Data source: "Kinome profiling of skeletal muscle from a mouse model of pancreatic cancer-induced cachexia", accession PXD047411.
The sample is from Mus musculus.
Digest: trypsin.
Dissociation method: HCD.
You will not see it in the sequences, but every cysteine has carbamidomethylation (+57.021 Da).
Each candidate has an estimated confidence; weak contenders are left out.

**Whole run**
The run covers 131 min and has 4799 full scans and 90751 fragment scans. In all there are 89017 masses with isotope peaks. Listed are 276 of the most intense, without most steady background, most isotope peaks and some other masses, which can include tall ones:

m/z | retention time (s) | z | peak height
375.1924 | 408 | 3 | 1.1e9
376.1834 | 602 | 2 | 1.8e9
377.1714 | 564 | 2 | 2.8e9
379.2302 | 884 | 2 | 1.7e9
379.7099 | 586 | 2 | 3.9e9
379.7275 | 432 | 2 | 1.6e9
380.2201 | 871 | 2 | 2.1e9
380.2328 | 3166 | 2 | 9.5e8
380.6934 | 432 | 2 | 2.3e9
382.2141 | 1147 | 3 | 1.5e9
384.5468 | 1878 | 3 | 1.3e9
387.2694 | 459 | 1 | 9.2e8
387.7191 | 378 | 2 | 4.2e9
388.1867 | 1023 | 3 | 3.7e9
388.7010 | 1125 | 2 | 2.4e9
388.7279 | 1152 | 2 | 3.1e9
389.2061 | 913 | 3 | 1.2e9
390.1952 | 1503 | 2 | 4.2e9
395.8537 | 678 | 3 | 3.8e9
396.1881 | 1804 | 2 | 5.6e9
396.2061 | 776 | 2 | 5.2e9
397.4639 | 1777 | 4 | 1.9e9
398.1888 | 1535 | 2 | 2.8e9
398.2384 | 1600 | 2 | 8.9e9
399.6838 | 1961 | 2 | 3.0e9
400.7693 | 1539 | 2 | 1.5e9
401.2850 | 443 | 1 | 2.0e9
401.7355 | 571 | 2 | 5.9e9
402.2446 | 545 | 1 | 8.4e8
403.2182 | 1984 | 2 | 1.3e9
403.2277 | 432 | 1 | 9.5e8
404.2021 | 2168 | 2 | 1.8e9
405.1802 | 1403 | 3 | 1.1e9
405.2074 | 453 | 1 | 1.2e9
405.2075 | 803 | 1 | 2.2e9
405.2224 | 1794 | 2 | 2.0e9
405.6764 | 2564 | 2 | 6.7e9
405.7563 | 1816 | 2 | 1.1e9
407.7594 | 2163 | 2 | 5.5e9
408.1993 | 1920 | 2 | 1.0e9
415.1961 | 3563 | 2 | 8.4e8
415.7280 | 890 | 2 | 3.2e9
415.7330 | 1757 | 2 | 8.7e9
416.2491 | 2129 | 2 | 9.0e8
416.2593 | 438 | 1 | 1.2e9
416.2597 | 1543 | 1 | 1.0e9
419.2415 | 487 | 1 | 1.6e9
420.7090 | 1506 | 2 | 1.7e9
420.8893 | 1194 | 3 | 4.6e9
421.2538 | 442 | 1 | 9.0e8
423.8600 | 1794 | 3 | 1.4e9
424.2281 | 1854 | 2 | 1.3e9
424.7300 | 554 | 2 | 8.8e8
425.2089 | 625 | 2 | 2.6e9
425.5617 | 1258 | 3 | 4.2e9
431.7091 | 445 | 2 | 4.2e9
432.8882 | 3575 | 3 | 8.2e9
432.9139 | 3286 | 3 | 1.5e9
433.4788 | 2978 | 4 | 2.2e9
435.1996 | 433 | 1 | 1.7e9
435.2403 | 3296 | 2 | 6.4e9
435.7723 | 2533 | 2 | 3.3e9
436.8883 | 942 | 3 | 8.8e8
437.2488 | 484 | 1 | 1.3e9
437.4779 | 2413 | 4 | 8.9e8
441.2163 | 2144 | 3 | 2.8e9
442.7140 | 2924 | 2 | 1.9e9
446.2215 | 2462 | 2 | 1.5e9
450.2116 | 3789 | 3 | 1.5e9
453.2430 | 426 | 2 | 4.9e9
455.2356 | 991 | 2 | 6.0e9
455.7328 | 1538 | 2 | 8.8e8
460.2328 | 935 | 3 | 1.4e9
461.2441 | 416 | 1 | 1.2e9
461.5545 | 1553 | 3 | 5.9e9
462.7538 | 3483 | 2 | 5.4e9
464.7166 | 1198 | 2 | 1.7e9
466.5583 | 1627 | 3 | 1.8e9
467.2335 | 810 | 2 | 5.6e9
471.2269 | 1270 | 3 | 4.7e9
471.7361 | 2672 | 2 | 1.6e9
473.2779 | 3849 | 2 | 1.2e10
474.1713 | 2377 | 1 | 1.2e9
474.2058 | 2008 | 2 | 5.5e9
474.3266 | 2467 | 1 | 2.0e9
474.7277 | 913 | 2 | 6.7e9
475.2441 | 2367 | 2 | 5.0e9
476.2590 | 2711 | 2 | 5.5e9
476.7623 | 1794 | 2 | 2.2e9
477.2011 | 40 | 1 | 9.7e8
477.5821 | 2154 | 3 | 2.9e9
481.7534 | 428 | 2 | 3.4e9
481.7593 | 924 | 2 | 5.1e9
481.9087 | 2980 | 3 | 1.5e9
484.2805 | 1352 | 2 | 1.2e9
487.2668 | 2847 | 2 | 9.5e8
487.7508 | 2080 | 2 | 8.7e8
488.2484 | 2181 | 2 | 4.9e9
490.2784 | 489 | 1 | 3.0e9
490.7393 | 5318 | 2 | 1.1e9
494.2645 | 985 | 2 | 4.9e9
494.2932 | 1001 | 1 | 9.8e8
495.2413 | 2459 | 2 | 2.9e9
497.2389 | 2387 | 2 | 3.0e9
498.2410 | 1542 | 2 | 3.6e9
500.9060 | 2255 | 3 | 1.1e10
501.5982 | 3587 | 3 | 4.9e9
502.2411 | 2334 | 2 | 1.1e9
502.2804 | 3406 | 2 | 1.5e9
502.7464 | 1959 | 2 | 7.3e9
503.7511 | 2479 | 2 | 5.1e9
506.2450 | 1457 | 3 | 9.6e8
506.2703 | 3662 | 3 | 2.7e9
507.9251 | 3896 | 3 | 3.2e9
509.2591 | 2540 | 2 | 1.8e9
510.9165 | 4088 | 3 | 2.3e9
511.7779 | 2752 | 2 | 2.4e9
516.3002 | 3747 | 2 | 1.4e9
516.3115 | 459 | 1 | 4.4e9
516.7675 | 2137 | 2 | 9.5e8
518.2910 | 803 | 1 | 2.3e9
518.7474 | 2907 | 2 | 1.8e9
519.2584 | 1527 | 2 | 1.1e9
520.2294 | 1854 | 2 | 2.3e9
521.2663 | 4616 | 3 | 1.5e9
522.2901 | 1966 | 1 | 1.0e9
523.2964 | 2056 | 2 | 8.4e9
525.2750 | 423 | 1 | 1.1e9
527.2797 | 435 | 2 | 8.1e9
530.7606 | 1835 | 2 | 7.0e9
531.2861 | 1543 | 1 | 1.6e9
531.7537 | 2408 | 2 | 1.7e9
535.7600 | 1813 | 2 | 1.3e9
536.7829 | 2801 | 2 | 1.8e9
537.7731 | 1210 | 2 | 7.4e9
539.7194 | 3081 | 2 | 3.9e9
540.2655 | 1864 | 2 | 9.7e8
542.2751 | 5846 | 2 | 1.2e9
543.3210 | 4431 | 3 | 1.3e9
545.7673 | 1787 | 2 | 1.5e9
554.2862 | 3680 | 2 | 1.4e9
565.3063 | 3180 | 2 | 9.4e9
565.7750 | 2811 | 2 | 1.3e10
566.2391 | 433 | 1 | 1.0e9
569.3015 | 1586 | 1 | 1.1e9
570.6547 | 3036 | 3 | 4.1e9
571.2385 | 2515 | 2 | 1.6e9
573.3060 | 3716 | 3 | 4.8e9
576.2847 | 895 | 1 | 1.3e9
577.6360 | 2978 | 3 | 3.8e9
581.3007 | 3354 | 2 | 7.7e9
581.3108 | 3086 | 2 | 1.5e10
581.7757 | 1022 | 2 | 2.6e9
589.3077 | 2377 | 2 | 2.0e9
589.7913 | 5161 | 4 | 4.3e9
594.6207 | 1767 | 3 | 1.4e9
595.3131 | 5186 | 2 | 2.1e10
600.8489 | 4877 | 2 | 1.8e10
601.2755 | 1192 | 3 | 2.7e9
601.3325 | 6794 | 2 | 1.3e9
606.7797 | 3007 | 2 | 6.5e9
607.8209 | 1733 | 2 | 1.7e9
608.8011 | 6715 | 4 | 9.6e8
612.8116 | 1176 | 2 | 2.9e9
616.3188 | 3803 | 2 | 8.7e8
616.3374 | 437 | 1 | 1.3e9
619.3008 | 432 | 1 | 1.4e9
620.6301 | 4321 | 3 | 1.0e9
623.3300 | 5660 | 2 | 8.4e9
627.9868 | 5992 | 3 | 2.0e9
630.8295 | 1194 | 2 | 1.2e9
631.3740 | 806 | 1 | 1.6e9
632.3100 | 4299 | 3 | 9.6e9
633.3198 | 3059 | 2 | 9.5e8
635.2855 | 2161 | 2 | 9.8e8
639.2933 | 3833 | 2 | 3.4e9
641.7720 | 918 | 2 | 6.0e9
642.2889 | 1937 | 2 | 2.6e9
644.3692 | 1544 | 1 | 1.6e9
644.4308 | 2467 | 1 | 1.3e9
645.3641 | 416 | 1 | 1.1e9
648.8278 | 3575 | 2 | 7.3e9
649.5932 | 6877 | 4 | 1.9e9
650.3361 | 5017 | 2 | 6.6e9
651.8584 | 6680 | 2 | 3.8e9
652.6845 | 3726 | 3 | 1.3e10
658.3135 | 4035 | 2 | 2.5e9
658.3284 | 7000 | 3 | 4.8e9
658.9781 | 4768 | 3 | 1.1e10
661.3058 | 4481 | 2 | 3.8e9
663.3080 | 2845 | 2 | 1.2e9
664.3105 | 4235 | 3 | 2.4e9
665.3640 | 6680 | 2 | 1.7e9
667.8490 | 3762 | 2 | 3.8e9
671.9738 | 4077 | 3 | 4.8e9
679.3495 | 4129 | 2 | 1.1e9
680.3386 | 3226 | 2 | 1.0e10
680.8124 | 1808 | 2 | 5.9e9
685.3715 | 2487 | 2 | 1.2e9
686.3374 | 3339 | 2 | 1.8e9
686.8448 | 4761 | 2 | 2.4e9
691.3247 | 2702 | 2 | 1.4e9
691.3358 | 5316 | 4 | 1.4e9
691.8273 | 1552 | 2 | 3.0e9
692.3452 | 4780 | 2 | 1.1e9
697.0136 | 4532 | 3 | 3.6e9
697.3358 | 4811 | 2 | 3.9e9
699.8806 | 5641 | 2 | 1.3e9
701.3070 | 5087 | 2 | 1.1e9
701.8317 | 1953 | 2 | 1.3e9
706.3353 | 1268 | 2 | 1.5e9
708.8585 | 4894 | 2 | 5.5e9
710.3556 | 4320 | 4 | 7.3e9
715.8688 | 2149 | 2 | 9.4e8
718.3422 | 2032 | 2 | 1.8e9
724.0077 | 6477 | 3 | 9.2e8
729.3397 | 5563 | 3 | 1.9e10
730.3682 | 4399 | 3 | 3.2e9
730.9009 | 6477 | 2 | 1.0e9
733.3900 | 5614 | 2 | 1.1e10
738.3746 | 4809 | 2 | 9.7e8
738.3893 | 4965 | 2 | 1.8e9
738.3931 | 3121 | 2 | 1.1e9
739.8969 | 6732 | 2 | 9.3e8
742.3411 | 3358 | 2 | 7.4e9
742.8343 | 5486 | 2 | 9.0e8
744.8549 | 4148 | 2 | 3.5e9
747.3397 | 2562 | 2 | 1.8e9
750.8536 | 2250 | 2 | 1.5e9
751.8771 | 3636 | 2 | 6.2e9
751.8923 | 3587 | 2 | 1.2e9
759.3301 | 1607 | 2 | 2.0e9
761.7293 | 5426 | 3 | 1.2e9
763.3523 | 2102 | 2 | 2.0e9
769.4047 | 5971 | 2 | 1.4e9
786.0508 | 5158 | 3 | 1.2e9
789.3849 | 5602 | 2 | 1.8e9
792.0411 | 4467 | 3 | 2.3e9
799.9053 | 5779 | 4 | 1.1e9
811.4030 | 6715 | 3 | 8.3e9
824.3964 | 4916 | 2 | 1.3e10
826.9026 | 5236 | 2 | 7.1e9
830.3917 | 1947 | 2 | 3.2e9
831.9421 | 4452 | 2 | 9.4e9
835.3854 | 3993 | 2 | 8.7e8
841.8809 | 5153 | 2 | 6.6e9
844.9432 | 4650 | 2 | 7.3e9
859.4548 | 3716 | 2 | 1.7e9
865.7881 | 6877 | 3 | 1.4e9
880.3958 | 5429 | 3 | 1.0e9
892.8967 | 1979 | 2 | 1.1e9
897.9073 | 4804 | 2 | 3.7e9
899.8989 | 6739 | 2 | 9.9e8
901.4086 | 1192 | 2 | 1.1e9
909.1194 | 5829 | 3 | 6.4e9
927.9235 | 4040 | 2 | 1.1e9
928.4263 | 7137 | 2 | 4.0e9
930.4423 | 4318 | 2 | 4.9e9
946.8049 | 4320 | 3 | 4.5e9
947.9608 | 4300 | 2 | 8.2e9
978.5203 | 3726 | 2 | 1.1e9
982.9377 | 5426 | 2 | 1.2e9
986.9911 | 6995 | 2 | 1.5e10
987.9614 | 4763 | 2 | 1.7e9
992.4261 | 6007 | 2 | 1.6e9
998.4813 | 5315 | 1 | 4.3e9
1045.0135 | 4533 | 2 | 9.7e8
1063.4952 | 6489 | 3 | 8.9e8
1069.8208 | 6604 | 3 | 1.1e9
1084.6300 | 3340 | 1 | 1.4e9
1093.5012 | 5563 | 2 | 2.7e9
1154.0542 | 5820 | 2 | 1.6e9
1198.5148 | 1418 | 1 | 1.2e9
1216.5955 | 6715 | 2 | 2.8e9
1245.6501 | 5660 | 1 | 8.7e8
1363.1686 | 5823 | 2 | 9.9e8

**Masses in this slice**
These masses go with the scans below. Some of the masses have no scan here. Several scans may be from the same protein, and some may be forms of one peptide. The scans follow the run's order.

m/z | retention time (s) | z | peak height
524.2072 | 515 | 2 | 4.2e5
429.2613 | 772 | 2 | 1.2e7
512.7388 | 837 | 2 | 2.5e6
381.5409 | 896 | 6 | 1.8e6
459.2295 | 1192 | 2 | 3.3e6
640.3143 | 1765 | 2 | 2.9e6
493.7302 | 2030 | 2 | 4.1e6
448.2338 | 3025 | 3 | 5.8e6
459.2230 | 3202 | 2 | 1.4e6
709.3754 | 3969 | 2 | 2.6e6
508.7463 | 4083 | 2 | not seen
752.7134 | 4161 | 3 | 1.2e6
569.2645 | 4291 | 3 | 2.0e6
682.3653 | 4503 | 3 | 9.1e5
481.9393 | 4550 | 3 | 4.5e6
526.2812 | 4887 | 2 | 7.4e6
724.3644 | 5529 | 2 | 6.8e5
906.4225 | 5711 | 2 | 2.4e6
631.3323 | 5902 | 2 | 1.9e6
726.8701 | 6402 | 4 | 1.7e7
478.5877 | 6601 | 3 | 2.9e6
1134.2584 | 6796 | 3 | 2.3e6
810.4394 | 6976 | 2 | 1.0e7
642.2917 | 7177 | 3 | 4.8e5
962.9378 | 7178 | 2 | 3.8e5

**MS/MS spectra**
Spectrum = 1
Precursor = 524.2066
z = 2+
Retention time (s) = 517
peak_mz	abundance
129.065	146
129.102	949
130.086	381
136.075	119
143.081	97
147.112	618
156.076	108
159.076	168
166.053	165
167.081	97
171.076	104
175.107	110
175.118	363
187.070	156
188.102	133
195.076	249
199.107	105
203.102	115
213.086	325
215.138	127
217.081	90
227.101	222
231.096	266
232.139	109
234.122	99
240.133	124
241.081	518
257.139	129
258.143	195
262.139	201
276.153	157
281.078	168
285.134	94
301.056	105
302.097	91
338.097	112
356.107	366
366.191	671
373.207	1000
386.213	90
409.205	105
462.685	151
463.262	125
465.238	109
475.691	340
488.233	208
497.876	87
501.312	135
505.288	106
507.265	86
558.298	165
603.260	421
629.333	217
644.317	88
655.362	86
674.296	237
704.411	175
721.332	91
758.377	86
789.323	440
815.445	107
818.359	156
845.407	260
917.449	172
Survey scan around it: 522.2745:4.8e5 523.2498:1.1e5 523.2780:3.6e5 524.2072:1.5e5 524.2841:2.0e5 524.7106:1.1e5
Peptide call: EEDADDPEK
Match confidence: almost certain
Protein: Ryanodine receptor 1 (Ryr1, E9PZQ0)
Peak identities: 129.102: y1-H2O, 130.086: y1-NH3, 147.112: y1, 231.096: a2, 241.081: b2-H2O, 258.143: y2-H2O, 276.153: y2, 302.097: internal-DAD, 356.107: b3-H2O, 373.207: y3, 488.233: y4, 603.260: y5, 674.296: y6, 789.323: y7

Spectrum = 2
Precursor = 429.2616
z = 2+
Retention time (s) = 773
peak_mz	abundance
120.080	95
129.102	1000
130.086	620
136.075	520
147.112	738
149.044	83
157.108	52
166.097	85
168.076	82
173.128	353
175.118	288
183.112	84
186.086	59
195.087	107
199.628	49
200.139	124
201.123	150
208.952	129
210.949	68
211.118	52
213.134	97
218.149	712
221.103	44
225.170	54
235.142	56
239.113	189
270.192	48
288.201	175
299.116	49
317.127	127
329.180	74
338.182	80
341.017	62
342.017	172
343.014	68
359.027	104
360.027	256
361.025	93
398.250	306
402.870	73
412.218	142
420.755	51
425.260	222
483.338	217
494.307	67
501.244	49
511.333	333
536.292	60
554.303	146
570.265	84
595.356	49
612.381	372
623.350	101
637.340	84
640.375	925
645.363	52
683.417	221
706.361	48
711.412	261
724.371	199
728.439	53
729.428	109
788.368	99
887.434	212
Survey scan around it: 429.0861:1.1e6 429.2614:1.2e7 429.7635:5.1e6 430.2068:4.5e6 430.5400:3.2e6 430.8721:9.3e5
Peptide call: QLRLEAK
Match confidence: more likely than not
Lower-ranked matches: RVAALEAK [less likely]
Protein: Ryanodine receptor 1 (Ryr1, E9PZQ0), if the peptide is right
Peak identities (best match): 129.102: y1-H2O, 130.086: y1-NH3, 147.112: y1, 200.139: y2-H2O, 201.123: y2-NH3, 218.149: y2, 329.180: y3-H2O, 398.250: b3, 483.338: a4, 494.307: b4-NH3, 511.333: b4, 612.381: a5, 623.350: b5-NH3, 640.375: b5, 683.417: a6, 711.412: b6

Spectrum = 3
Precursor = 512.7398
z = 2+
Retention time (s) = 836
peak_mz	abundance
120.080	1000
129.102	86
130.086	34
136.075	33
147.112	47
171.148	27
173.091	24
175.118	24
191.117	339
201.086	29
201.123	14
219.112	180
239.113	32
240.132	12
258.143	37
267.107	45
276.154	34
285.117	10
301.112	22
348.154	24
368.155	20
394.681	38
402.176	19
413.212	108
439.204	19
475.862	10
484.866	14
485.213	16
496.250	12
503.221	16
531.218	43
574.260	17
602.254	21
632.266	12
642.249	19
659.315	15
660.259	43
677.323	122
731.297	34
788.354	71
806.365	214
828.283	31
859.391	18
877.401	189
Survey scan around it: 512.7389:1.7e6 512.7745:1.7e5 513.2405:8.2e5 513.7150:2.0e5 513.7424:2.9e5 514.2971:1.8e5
Peptide call: FAEYTHEK
Match confidence: almost certain
Protein: Ryanodine receptor 1 (Ryr1, E9PZQ0)
Peak identities: 120.080: immonium F, 129.102: y1-H2O, 130.086: y1-NH3, 136.075: immonium Y, 147.112: y1, 173.091: internal-AE-CO, 191.117: a2, 201.086: internal-AE, 219.112: b2, 239.113: internal-TH, 258.143: y2-H2O, 267.107: internal-HE, 276.154: y2, 348.154: b3, 368.155: internal-THE, 394.681: y6-H2O^2, 402.176: internal-YTH, 413.212: y3, 439.204: y7^2, 496.250: y4-H2O, 531.218: internal-EYTH, 659.315: y5-H2O, 677.323: y5, 788.354: y6-H2O, 806.365: y6, 859.391: y7-H2O, 877.401: y7

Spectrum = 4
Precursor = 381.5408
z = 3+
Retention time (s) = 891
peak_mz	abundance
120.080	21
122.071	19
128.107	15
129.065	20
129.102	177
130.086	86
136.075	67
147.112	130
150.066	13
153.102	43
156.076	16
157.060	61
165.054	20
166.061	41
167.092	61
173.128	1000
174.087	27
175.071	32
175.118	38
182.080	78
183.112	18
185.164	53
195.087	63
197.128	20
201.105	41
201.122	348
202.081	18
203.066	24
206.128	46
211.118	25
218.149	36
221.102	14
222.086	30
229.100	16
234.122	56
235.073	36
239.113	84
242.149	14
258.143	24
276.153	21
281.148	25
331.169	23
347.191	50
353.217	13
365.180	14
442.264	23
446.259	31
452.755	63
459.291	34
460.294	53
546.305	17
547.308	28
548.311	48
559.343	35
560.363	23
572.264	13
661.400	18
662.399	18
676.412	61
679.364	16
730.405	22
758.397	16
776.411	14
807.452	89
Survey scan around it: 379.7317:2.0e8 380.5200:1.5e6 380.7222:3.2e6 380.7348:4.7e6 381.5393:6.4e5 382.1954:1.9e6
Peptide call: THPMLRPYK
Match confidence: more likely than not
Protein: Ryanodine receptor 1 (Ryr1, E9PZQ0), if the peptide is right
Peak identities: 129.102: y1-H2O, 130.086: y1-NH3, 136.075: immonium Y, 147.112: y1, 211.118: a2, 221.102: b2-H2O, 239.113: b2, 452.755: y7^2, 546.305: y4-NH3, 676.412: y5, 807.452: y6

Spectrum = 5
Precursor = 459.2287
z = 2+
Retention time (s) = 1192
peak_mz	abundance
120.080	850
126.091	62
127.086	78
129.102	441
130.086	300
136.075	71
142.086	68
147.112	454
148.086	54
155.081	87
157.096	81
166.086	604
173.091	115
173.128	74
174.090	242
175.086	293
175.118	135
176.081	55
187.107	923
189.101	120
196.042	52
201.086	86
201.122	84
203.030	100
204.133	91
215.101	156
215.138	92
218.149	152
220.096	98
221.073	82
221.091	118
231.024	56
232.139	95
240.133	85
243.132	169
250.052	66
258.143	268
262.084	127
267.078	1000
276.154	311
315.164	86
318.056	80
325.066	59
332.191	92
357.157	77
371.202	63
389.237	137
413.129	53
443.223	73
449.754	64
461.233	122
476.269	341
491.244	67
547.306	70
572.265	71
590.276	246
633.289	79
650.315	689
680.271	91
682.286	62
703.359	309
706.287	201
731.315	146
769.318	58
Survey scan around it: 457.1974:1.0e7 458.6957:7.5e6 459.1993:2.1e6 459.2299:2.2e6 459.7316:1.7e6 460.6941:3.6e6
Peptide call: DVIEEQGK
Match confidence: almost certain
Protein: Ryanodine receptor 1 (Ryr1, E9PZQ0)
Peak identities: 129.102: y1-H2O, 130.086: y1-NH3, 147.112: y1, 187.107: a2, 204.133: y2, 215.101: b2, 315.164: y3-NH3, 332.191: y3, 443.223: y4-H2O, 461.233: y4, 572.265: y5-H2O, 590.276: y5, 703.359: y6

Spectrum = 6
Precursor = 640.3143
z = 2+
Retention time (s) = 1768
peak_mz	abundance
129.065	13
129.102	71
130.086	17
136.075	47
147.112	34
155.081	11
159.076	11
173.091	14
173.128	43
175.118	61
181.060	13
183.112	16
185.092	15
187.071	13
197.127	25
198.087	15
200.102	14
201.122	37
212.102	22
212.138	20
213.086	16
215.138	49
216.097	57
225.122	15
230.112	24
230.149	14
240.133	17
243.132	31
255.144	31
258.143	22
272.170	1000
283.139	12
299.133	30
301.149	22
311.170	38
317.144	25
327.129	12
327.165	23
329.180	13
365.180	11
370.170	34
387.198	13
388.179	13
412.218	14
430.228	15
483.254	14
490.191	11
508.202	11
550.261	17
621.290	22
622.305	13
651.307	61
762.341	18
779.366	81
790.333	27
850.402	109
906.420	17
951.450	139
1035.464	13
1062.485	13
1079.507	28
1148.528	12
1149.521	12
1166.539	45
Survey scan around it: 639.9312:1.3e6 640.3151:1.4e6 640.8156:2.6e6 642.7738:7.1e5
Peptide call: ISQTAQTYDPR
Match confidence: almost certain
Protein: Ryanodine receptor 1 (Ryr1, E9PZQ0)
Peak identities: 136.075: immonium Y, 155.081: internal-TA-H2O, 173.091: internal-TA, 173.128: a2, 175.118: y1, 183.112: b2-H2O, 185.092: internal-DP-CO, 198.087: internal-SQ-H2O, 200.102: internal-AQ, 201.122: b2, 212.102: internal-QT-H2O, 213.086: internal-DP, 216.097: internal-SQ, 230.112: internal-QT, 255.144: y2-NH3, 272.170: y2, 283.139: internal-QTA-H2O, 299.133: internal-SQT-H2O, 301.149: internal-QTA, 311.170: b3-H2O, 317.144: internal-SQT, 329.180: b3, 370.170: y3-NH3, 387.198: y3, 388.179: internal-SQTA, 412.218: b4-H2O, 430.228: b4, 483.254: b5-H2O, 508.202: internal-QTYD, 550.261: y4, 651.307: y5, 762.341: y6-NH3, 779.366: y6, 850.402: y7, 951.450: y8, 1062.485: y9-NH3, 1079.507: y9, 1148.528: y10-H2O, 1149.521: y10-NH3, 1166.539: y10

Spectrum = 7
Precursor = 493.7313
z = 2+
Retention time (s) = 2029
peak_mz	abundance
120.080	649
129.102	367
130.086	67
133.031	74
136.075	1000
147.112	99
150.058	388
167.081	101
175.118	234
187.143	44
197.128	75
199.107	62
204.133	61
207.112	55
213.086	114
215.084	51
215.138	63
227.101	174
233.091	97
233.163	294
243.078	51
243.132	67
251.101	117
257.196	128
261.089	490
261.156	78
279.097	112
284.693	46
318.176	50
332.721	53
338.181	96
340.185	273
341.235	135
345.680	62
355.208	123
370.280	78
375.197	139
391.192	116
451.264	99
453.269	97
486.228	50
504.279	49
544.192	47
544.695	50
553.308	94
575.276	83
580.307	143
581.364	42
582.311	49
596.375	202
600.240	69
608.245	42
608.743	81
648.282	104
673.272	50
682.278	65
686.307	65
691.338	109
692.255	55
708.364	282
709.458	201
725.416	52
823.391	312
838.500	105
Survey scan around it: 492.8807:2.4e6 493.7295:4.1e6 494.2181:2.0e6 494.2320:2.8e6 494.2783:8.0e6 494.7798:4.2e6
Peptide call: YDQELYR
Match confidence: almost certain
Protein: Ryanodine receptor 1 (Ryr1, E9PZQ0)
Peak identities: 136.075: immonium Y, 175.118: y1, 251.101: a2, 261.089: b2-H2O, 279.097: b2, 338.181: y2, 345.680: y5-H2O^2, 451.264: y3, 580.307: y4, 691.338: y5-NH3, 708.364: y5, 823.391: y6

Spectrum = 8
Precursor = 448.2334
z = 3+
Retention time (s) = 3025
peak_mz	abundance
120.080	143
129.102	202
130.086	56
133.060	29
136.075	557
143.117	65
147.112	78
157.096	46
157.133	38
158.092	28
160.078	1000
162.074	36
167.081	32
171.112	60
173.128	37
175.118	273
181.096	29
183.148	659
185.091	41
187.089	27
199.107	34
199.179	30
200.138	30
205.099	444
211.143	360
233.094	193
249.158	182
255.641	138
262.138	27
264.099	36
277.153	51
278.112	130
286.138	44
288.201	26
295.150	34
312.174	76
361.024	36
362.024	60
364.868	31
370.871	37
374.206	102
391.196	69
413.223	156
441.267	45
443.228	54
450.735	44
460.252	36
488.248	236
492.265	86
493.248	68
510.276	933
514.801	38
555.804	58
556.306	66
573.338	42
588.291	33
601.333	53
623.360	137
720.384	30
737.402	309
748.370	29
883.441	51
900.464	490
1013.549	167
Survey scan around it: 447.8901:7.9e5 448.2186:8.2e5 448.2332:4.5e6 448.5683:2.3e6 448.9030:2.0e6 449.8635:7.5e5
Peptide call: MTPLYNLPTHR
Match confidence: almost certain
Protein: Ryanodine receptor 1 (Ryr1, E9PZQ0)
Peak identities: 136.075: immonium Y, 158.092: y1-NH3, 171.112: internal-TP-CO, 175.118: y1, 181.096: internal-TP-H2O, 183.148: internal-PL-CO, 199.107: internal-TP, 205.099: a2, 211.143: internal-PL, 233.094: b2, 249.158: internal-LY-CO, 255.641: y4^2, 277.153: internal-LY, 278.112: internal-YN, 295.150: y2-NH3, 312.174: y2, 370.871: y9^3, 374.206: internal-PLY, 391.196: internal-LYN, 413.223: y3, 443.228: b4, 450.735: y7^2, 488.248: internal-PLYN, 492.265: y4-H2O, 493.248: y4-NH3, 510.276: y4, 555.804: y9^2, 556.306: y9^2 isotope, 601.333: internal-PLYNL, 623.360: y5, 737.402: y6, 883.441: y7-NH3, 900.464: y7, 1013.549: y8

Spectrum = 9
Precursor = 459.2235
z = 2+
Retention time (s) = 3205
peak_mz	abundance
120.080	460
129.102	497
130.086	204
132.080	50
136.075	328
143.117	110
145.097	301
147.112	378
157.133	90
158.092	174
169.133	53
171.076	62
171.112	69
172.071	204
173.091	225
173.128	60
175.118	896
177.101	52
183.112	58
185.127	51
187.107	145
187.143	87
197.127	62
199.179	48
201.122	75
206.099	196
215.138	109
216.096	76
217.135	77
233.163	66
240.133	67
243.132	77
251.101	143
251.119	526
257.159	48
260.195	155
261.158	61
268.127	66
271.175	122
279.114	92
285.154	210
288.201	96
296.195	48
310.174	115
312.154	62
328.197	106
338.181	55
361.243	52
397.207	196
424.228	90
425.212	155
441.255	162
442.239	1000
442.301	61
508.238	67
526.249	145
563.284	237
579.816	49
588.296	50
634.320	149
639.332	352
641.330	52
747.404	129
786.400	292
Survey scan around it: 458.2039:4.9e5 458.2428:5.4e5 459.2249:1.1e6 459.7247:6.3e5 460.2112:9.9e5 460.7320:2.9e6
Peptide call: MFLESYK
Match confidence: almost certain
Protein: Ryanodine receptor 1 (Ryr1, E9PZQ0)
Peak identities: 120.080: immonium F, 129.102: y1-H2O, 130.086: y1-NH3, 136.075: immonium Y, 147.112: y1, 251.119: a2, 279.114: b2, 310.174: y2, 397.207: y3, 508.238: y4-H2O, 526.249: y4, 639.332: y5, 786.400: y6

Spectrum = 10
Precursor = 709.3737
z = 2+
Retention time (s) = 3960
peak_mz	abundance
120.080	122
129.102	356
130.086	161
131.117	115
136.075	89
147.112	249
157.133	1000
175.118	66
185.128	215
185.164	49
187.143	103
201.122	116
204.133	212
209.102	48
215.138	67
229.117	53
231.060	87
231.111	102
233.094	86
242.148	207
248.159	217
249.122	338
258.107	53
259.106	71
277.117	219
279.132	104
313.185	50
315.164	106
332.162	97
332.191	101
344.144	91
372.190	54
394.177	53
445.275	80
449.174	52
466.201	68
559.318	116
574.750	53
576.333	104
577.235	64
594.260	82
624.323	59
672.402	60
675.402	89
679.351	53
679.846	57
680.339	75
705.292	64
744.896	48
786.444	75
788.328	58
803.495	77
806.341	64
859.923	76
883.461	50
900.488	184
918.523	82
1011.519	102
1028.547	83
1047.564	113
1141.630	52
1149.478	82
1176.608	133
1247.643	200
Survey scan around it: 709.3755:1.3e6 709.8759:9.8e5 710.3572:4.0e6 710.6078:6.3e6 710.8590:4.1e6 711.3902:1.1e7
Peptide call: EFLQNNLNLQGK
Match confidence: almost certain
Protein: Ryanodine receptor 1 (Ryr1, E9PZQ0)
Peak identities: 120.080: immonium F, 129.102: y1-H2O, 130.086: y1-NH3, 147.112: y1, 204.133: y2, 249.122: a2, 259.106: b2-H2O, 277.117: b2, 315.164: y3-NH3, 332.191: y3, 372.190: b3-H2O, 445.275: y4, 559.318: y5, 672.402: y6, 786.444: y7, 883.461: y8-NH3, 900.488: y8, 1011.519: y9-NH3, 1028.547: y9, 1141.630: y10
Probably mixed in: ALQEAHQQTLDDLQAEEDKVNTLTK (4+), giving 185.128: b2, 248.159: y2, 313.185: b3, 576.333: y5, 675.402: y6, 803.495: y7, 918.523: y8, 1047.564: y9, 1176.608: y10, 1247.643: y11

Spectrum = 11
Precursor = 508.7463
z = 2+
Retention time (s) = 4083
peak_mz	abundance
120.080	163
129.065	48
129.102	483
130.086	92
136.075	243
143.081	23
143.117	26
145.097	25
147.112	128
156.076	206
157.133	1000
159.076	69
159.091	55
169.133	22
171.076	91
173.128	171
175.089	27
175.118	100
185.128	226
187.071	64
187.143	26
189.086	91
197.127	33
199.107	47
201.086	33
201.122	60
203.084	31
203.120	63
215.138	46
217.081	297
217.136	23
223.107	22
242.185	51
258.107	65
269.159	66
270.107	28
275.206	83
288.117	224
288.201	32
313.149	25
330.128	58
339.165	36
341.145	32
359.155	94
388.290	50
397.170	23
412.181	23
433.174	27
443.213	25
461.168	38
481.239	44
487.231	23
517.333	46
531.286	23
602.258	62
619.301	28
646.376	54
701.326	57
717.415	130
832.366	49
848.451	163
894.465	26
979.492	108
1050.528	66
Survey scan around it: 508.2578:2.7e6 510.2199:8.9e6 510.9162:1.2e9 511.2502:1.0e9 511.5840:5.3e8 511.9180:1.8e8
Peptide call: AIMVDSMLH
Match confidence: highly likely
Protein: Ryanodine receptor 1 (Ryr1, E9PZQ0)
Peak identities: 156.076: y1, 157.133: a2, 185.128: b2, 269.159: y2, 433.174: internal-MVDS, 487.231: y4, 602.258: y5, 701.326: y6, 832.366: y7

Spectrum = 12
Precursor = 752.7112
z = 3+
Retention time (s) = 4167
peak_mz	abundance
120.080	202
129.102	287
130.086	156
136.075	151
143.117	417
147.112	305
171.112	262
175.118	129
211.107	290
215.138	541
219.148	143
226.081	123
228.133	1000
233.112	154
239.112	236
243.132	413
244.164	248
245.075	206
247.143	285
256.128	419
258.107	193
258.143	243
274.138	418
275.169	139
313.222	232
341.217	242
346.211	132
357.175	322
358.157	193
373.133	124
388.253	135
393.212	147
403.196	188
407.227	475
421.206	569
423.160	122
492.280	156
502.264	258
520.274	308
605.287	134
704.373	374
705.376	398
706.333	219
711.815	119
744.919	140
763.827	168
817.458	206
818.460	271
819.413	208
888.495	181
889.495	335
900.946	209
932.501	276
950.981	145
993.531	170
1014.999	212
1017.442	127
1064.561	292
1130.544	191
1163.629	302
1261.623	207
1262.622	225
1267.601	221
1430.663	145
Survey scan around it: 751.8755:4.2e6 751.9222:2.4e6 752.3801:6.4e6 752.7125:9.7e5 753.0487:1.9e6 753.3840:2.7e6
Peptide call: VQEVSAVLYHLDQTEHPYK
Match confidence: highly likely
Protein: Ryanodine receptor 1 (Ryr1, E9PZQ0)
Peak identities: 129.102: y1-H2O, 130.086: y1-NH3, 136.075: immonium Y, 147.112: y1, 211.107: b2-NH3, 228.133: b2, 258.143: internal-VSA, 357.175: b3, 407.227: y3, 900.946: y15^2, 1014.999: y17^2, 1130.544: y9, 1267.601: y10, 1430.663: y11
Probably mixed in: IEDEQALGMQLQK (2+), giving 243.132: b2, 275.169: y2, 358.157: b3, 388.253: y3, 704.373: y6, 817.458: y7, 888.495: y8

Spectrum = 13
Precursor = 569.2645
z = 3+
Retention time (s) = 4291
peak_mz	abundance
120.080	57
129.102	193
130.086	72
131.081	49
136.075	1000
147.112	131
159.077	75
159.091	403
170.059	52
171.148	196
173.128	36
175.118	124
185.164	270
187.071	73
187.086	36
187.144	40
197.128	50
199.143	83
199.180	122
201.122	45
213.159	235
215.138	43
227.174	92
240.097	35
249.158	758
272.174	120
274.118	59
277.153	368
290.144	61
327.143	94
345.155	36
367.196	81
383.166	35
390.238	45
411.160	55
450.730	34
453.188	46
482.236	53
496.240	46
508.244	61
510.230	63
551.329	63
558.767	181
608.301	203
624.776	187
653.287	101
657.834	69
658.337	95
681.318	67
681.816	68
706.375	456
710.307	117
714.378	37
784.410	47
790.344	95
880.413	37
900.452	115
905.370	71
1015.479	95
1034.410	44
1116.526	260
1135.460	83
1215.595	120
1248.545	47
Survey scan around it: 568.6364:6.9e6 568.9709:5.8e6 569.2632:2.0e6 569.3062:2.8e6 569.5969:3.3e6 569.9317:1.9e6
Peptide call: ASWILTEDHSFEDR
Match confidence: almost certain
Protein: Ryanodine receptor 1 (Ryr1, E9PZQ0)
Peak identities: 120.080: immonium F, 131.081: a2, 159.077: b2, 159.091: immonium W, 175.118: y1, 290.144: y2, 327.143: y5^2, 345.155: b3, 453.188: y7^2, 624.776: y10^2, 653.287: y5, 681.318: y11^2, 681.816: y11^2 isotope, 790.344: y6, 905.370: y7, 1034.410: y8, 1135.460: y9, 1248.545: y10
Probably mixed in: YLIVVTDGHPLEGYK (3+), giving 147.112: y1, 277.153: b2, 367.196: y3, 390.238: b3, 496.240: y4, 706.375: y6, 900.452: y8, 1015.479: y9, 1116.526: y10, 1215.595: y11

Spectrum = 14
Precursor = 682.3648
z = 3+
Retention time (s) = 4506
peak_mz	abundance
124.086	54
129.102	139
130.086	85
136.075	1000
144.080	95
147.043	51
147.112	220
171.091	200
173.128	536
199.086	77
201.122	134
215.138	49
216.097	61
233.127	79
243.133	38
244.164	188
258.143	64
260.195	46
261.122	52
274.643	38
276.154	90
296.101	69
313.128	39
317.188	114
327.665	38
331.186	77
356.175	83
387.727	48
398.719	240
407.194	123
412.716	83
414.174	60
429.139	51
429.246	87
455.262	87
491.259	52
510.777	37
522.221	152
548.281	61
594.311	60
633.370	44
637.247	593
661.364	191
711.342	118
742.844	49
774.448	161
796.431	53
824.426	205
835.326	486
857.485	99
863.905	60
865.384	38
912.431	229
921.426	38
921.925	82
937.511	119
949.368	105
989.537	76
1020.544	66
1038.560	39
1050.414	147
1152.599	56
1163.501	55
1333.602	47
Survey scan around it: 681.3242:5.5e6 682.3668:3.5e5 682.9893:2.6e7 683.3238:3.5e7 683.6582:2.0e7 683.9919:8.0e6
Peptide call: KPDPPPGLLTWIM[+15.9949]SIDVK with a sodium ion in place of a proton (+21.982 Da); the site is not settled
Match confidence: about even
Protein: Ryanodine receptor 1 (Ryr1, E9PZQ0), if the peptide is right
Peak identities: 129.102: y1-H2O, 130.086: y1-NH3, 147.112: y1, 327.665: b6^2, 356.175: b7^2, 412.716: b8^2, 510.777: b10-H2O^2, 711.342: b7, 796.431: a8, 824.426: b8, 937.511: b9, 1020.544: b10-H2O, 1038.560: b10

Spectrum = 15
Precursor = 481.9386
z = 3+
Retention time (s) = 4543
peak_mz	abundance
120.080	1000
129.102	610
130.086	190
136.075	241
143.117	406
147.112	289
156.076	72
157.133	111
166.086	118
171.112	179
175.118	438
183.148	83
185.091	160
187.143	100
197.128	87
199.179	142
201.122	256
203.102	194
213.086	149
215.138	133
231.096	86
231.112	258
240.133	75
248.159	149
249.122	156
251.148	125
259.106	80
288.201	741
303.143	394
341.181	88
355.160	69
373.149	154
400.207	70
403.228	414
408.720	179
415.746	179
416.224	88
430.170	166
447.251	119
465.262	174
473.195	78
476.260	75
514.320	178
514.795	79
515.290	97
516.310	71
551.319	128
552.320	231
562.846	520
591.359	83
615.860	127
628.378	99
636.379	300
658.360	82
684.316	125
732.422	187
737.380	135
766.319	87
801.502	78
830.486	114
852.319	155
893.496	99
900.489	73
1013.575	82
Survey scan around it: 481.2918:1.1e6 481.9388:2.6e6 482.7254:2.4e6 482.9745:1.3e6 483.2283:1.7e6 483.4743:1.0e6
Peptide call: KPDPLHQLVLHF
Match confidence: almost certain
Protein: Ryanodine receptor 1 (Ryr1, E9PZQ0)
Peak identities: 120.080: immonium F, 166.086: y1, 303.143: y2, 341.181: b3, 400.207: b7-NH3^2, 408.720: b7^2, 416.224: y3, 447.251: y7^2, 465.262: b8^2, 476.260: precursor-NH3^3, 514.795: b9^2, 515.290: y4, 551.319: b5, 552.320: y9^2, 628.378: y5, 658.360: y11^2, 893.496: y7

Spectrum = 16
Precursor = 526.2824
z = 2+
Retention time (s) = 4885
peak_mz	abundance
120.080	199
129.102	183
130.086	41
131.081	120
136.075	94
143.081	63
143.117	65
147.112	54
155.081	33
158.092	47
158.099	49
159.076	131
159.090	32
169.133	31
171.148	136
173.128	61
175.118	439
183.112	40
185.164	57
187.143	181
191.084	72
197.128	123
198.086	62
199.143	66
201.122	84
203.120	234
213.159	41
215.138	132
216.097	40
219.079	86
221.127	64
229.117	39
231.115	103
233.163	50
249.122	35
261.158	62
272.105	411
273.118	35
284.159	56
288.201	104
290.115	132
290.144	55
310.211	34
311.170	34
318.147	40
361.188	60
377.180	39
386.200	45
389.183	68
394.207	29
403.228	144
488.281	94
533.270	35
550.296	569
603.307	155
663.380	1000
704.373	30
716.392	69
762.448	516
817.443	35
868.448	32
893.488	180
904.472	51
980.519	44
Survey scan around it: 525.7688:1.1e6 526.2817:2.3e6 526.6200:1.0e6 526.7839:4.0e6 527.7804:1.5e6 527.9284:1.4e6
Peptide call: ASMVLFLDR
Match confidence: almost certain
Protein: Ryanodine receptor 1 (Ryr1, E9PZQ0)
Peak identities: 120.080: immonium F, 131.081: a2, 158.092: y1-NH3, 159.076: b2, 175.118: y1, 185.164: internal-VL-CO, 191.084: internal-SM-CO, 201.122: internal-LD-CO, 203.120: internal-MV-CO, 213.159: internal-VL, 219.079: internal-SM, 229.117: internal-LD, 231.115: internal-MV, 233.163: internal-LF-CO, 261.158: internal-LF, 272.105: b3-H2O, 273.118: y2-NH3, 290.115: b3, 290.144: y2, 318.147: internal-SMV, 361.188: a4, 386.200: y3-NH3, 389.183: b4, 403.228: y3, 533.270: y4-NH3, 550.296: y4, 663.380: y5, 762.448: y6, 893.488: y7, 980.519: y8

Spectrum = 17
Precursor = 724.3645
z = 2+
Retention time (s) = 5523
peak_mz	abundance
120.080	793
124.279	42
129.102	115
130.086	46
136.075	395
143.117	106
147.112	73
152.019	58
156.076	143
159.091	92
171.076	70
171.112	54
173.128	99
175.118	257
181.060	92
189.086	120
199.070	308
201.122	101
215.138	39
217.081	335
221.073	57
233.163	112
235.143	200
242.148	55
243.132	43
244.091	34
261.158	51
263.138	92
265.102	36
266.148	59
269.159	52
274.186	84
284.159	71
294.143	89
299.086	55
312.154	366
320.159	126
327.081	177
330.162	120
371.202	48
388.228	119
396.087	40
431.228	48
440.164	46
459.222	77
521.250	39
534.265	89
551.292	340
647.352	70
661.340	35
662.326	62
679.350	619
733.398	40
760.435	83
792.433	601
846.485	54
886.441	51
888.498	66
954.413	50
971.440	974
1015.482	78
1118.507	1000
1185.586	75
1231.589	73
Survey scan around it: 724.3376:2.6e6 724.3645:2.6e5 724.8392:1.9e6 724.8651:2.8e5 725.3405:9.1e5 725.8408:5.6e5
Peptide call: VYGIENQDFLLH
Match confidence: about even
Protein: Ryanodine receptor 1 (Ryr1, E9PZQ0), if the peptide is right
Peak identities: 120.080: immonium F, 136.075: immonium Y, 156.076: y1, 235.143: a2, 263.138: b2, 269.159: y2, 320.159: b3, 886.441: y7, 1015.482: y8, 1185.586: y10

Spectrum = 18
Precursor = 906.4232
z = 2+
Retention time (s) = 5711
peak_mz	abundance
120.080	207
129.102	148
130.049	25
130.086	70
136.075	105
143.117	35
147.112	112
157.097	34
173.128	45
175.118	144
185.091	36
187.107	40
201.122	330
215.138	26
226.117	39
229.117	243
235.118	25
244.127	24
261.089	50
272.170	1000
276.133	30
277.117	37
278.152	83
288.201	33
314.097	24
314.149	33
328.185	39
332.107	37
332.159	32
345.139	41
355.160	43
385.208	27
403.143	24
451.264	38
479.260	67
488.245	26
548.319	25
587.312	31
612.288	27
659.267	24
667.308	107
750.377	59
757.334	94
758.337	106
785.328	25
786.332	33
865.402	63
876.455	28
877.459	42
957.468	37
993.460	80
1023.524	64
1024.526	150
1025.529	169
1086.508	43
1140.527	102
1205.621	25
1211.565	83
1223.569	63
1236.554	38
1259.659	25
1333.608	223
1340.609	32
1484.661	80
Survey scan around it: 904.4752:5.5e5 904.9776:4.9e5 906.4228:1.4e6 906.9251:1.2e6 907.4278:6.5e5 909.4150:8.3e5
Peptide call: DIVGSEAFQDYVTDPR
Match confidence: almost certain
Protein: Ryanodine receptor 1 (Ryr1, E9PZQ0)
Peak identities: 120.080: immonium F, 129.102: internal-VG-CO, 136.075: immonium Y, 157.097: internal-VG, 175.118: y1, 201.122: a2, 226.117: internal-VGS-H2O, 229.117: b2, 244.127: internal-VGS, 272.170: y2, 276.133: internal-FQ, 328.185: b3, 345.139: internal-GSEA, 385.208: b4, 488.245: y4, 587.312: y5, 750.377: y6, 865.402: y7, 993.460: y8, 1140.527: y9, 1211.565: y10, 1340.609: y11, 1484.661: y13

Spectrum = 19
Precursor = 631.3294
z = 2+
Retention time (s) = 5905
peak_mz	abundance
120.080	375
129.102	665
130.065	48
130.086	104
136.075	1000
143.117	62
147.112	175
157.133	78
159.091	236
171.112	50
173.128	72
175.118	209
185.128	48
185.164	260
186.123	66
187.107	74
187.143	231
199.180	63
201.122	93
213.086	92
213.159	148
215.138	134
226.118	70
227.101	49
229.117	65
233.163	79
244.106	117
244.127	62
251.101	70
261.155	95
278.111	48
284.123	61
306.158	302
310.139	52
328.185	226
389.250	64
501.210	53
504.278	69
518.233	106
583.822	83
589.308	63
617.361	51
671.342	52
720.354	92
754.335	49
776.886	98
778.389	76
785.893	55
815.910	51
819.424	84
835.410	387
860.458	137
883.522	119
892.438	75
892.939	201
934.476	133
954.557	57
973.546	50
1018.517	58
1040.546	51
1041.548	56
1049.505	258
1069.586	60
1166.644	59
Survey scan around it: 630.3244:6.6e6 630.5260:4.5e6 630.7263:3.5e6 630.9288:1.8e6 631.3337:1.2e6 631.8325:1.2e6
Peptide call: VLDVGFLPDMR
Match confidence: almost certain
Protein: Ryanodine receptor 1 (Ryr1, E9PZQ0)
Peak identities: 120.080: immonium F, 175.118: y1, 185.164: a2, 213.159: b2, 306.158: y2, 328.185: b3, 501.210: y4-NH3, 518.233: y4, 778.389: y6, 835.410: y7, 934.476: y8, 1049.505: y9

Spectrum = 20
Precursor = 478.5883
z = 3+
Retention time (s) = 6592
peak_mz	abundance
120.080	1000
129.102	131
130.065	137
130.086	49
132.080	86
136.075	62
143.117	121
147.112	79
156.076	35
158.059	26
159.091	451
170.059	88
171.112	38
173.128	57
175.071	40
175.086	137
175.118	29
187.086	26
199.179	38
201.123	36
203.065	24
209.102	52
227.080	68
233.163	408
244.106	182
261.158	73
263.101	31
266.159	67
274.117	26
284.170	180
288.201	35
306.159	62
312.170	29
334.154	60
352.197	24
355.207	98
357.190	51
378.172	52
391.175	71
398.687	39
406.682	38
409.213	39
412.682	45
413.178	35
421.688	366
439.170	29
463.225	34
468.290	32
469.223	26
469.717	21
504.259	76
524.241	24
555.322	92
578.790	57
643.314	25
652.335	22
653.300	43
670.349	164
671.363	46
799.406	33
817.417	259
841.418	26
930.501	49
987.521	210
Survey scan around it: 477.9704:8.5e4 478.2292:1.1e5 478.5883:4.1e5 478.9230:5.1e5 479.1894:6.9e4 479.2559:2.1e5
Peptide call: LFWGIFDSLAHK
Match confidence: almost certain
Protein: Ryanodine receptor 1 (Ryr1, E9PZQ0)
Peak identities: 120.080: immonium F, 129.102: y1-H2O, 130.086: y1-NH3, 143.117: internal-GI-CO, 147.112: y1, 159.091: immonium W, 171.112: internal-GI, 173.128: internal-SL-CO, 175.071: internal-DS-CO, 201.123: internal-SL, 203.065: internal-DS, 209.102: internal-AH, 233.163: a2, 244.106: internal-WG, 261.158: b2, 263.101: internal-FD, 266.159: y2-H2O, 284.170: y2, 306.159: internal-FW-CO, 334.154: internal-FW, 355.207: y3, 357.190: internal-WGI, 391.175: internal-FWG, 409.213: y7^2, 468.290: y4, 504.259: b4, 555.322: y5, 578.790: y10-NH3^2, 652.335: y6-H2O, 670.349: y6, 799.406: y7-H2O, 817.417: y7, 930.501: y8, 987.521: y9

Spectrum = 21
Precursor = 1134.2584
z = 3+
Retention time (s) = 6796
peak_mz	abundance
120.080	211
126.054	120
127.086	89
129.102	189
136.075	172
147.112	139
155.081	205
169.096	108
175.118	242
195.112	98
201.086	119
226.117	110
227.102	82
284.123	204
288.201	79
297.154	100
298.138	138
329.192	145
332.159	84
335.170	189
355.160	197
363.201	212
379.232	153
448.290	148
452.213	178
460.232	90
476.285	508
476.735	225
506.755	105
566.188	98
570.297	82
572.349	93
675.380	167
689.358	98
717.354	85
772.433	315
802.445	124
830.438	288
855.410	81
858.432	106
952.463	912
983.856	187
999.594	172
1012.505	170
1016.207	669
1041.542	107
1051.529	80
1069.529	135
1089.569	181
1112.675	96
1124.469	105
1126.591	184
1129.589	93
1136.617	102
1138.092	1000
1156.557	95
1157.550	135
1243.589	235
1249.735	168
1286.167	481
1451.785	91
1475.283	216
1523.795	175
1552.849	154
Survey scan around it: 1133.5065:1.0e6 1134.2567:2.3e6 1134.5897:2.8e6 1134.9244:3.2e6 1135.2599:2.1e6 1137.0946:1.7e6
Peptide call: GPEAPPPALPAGAPPPCTAVTSDHLNSLLGNILR
Match confidence: highly likely
Protein: Ryanodine receptor 1 (Ryr1, E9PZQ0)
Peak identities: 127.086: a2, 155.081: b2, 175.118: y1, 226.117: internal-PAG, 284.123: b3, 288.201: y2, 297.154: internal-PAGA, 298.138: internal-PEA, 355.160: b4, 363.201: internal-APPP, 379.232: internal-PPAL, 452.213: b5, 476.285: internal-PPPAL, 572.349: y5, 689.358: a8, 717.354: b8, 802.445: a9, 830.438: b9, 999.594: y9, 1089.569: y20^2, 1112.675: y10, 1126.591: b13, 1129.589: y21-NH3^2, 1138.092: y21^2, 1249.735: y11, 1286.167: y25^2, 1451.785: y13, 1475.283: y29^2, 1523.795: y30^2, 1552.849: y14

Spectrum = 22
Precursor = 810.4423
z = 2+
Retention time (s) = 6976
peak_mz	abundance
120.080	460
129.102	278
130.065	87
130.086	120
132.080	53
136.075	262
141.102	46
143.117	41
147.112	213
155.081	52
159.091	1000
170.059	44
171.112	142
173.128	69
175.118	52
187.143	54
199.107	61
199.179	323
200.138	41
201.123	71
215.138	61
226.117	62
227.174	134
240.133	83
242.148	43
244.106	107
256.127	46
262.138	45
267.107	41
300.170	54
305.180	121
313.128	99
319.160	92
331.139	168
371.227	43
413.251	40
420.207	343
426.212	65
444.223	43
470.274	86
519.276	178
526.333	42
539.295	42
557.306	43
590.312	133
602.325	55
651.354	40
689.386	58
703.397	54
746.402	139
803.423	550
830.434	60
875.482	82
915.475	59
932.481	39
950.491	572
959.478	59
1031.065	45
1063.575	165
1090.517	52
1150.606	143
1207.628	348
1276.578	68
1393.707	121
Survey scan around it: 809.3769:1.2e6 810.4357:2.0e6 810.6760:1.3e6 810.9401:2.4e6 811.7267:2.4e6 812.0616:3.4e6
Peptide call: LLWGSLFGGGLVDSAK
Match confidence: almost certain
Protein: Ryanodine receptor 1 (Ryr1, E9PZQ0)
Peak identities: 120.080: immonium F, 129.102: y1-H2O, 130.086: y1-NH3, 143.117: internal-GL-CO, 147.112: y1, 159.091: immonium W, 171.112: internal-GL, 199.179: a2, 200.138: y2-H2O, 201.123: y2-NH3, 227.174: b2, 244.106: internal-WG, 300.170: internal-LW, 305.180: y3, 313.128: internal-WGS-H2O, 331.139: internal-WGS, 413.251: b3, 420.207: y4, 444.223: internal-LWGS, 470.274: b4, 519.276: y5, 539.295: b5-H2O, 557.306: b5, 689.386: y7, 746.402: y8, 803.423: y9, 932.481: y10-H2O, 950.491: y10, 1063.575: y11, 1150.606: y12, 1207.628: y13, 1393.707: y14
Probably mixed in: KLETDISQIQGEMEDIVQEAR (3+), giving 175.118: y1, 371.227: b3, 602.325: y5, 830.434: y7, 915.475: b8, 959.478: y8, 1090.517: y9, 1276.578: y11

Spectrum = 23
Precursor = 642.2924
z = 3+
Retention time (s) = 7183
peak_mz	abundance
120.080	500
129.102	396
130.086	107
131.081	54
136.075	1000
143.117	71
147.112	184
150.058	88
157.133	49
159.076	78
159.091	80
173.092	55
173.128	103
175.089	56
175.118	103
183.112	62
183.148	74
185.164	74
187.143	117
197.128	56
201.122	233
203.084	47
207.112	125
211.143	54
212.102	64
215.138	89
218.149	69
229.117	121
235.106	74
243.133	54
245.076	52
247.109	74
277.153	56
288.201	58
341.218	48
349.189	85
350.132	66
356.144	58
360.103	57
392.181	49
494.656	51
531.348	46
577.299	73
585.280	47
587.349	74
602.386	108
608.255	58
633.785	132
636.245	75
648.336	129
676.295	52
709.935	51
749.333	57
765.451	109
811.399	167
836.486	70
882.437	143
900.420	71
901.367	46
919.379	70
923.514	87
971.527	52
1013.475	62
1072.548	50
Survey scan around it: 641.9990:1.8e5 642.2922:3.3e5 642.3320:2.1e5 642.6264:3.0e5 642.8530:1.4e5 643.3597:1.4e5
Peptide call: LDEDYLYMAYADIMAK
Match confidence: almost certain
Protein: Ryanodine receptor 1 (Ryr1, E9PZQ0)
Peak identities: 129.102: y1-H2O, 130.086: y1-NH3, 136.075: immonium Y, 147.112: y1, 201.122: a2, 218.149: y2, 229.117: b2, 349.189: y3, 350.132: internal-YAD, 360.103: internal-DED, 392.181: internal-DYL, 577.299: y5, 608.255: a5, 636.245: b5, 648.336: y6, 749.333: b6, 811.399: y7, 882.437: y8, 1013.475: y9

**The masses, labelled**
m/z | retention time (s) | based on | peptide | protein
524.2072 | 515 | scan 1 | EEDADDPEK | Ryr1
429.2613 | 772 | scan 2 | QLRLEAK (uncertain) | Ryr1, if the peptide is right
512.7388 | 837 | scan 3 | FAEYTHEK | Ryr1
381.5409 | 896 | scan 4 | THPMLRPYK (uncertain) | Ryr1, if the peptide is right
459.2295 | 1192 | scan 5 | DVIEEQGK | Ryr1
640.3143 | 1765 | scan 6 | ISQTAQTYDPR | Ryr1
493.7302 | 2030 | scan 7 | YDQELYR | Ryr1
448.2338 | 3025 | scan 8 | MTPLYNLPTHR | Ryr1
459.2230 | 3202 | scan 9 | MFLESYK | Ryr1
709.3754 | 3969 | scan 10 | EFLQNNLNLQGK | Ryr1
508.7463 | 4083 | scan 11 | AIMVDSMLH | Ryr1
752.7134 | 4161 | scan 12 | VQEVSAVLYHLDQTEHPYK | Ryr1
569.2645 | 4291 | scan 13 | ASWILTEDHSFEDR | Ryr1
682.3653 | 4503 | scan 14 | KPDPPPGLLTWIM[+15.9949]SIDVK + a sodium ion in place of a proton (+21.982 Da) (site open) (only a guess) | Ryr1, if the peptide is right
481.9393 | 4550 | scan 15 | KPDPLHQLVLHF | Ryr1
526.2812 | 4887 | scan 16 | ASMVLFLDR | Ryr1
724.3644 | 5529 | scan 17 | VYGIENQDFLLH (uncertain) | Ryr1, if the peptide is right
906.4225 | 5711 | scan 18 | DIVGSEAFQDYVTDPR | Ryr1
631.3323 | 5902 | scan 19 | VLDVGFLPDMR | Ryr1
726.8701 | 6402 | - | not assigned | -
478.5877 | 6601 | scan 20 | LFWGIFDSLAHK | Ryr1
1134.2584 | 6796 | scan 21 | GPEAPPPALPAGAPPPCTAVTSDHLNSLLGNILR | Ryr1
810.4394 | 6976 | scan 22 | LLWGSLFGGGLVDSAK | Ryr1
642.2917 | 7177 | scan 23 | LDEDYLYMAYADIMAK | Ryr1
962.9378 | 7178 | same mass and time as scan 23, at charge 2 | LDEDYLYMAYADIMAK | Ryr1

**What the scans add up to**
- Scans 1, 3, 5, 6, 7, 8, 9, 10, 11, 12, 13, 15, 16, 18, 19, 20, 21, 22 and 23: 19 peptides of Ryanodine receptor 1 (Ryr1, E9PZQ0). These scans cover residues 2501-2509, 2522-2532, 2577-2585, 2679-2690, 2692-2698, 2759-2766, 2843-2853, 3289-3322, 3552-3563, 3584-3592, 3597-3615, 3639-3649, 3653-3673, 3695-3706, 3717-3732, 3944-3951, 4073-4088 and 4354-4369 of its 5035 residues. Scans 2, 4, 14 and 17 may belong here too.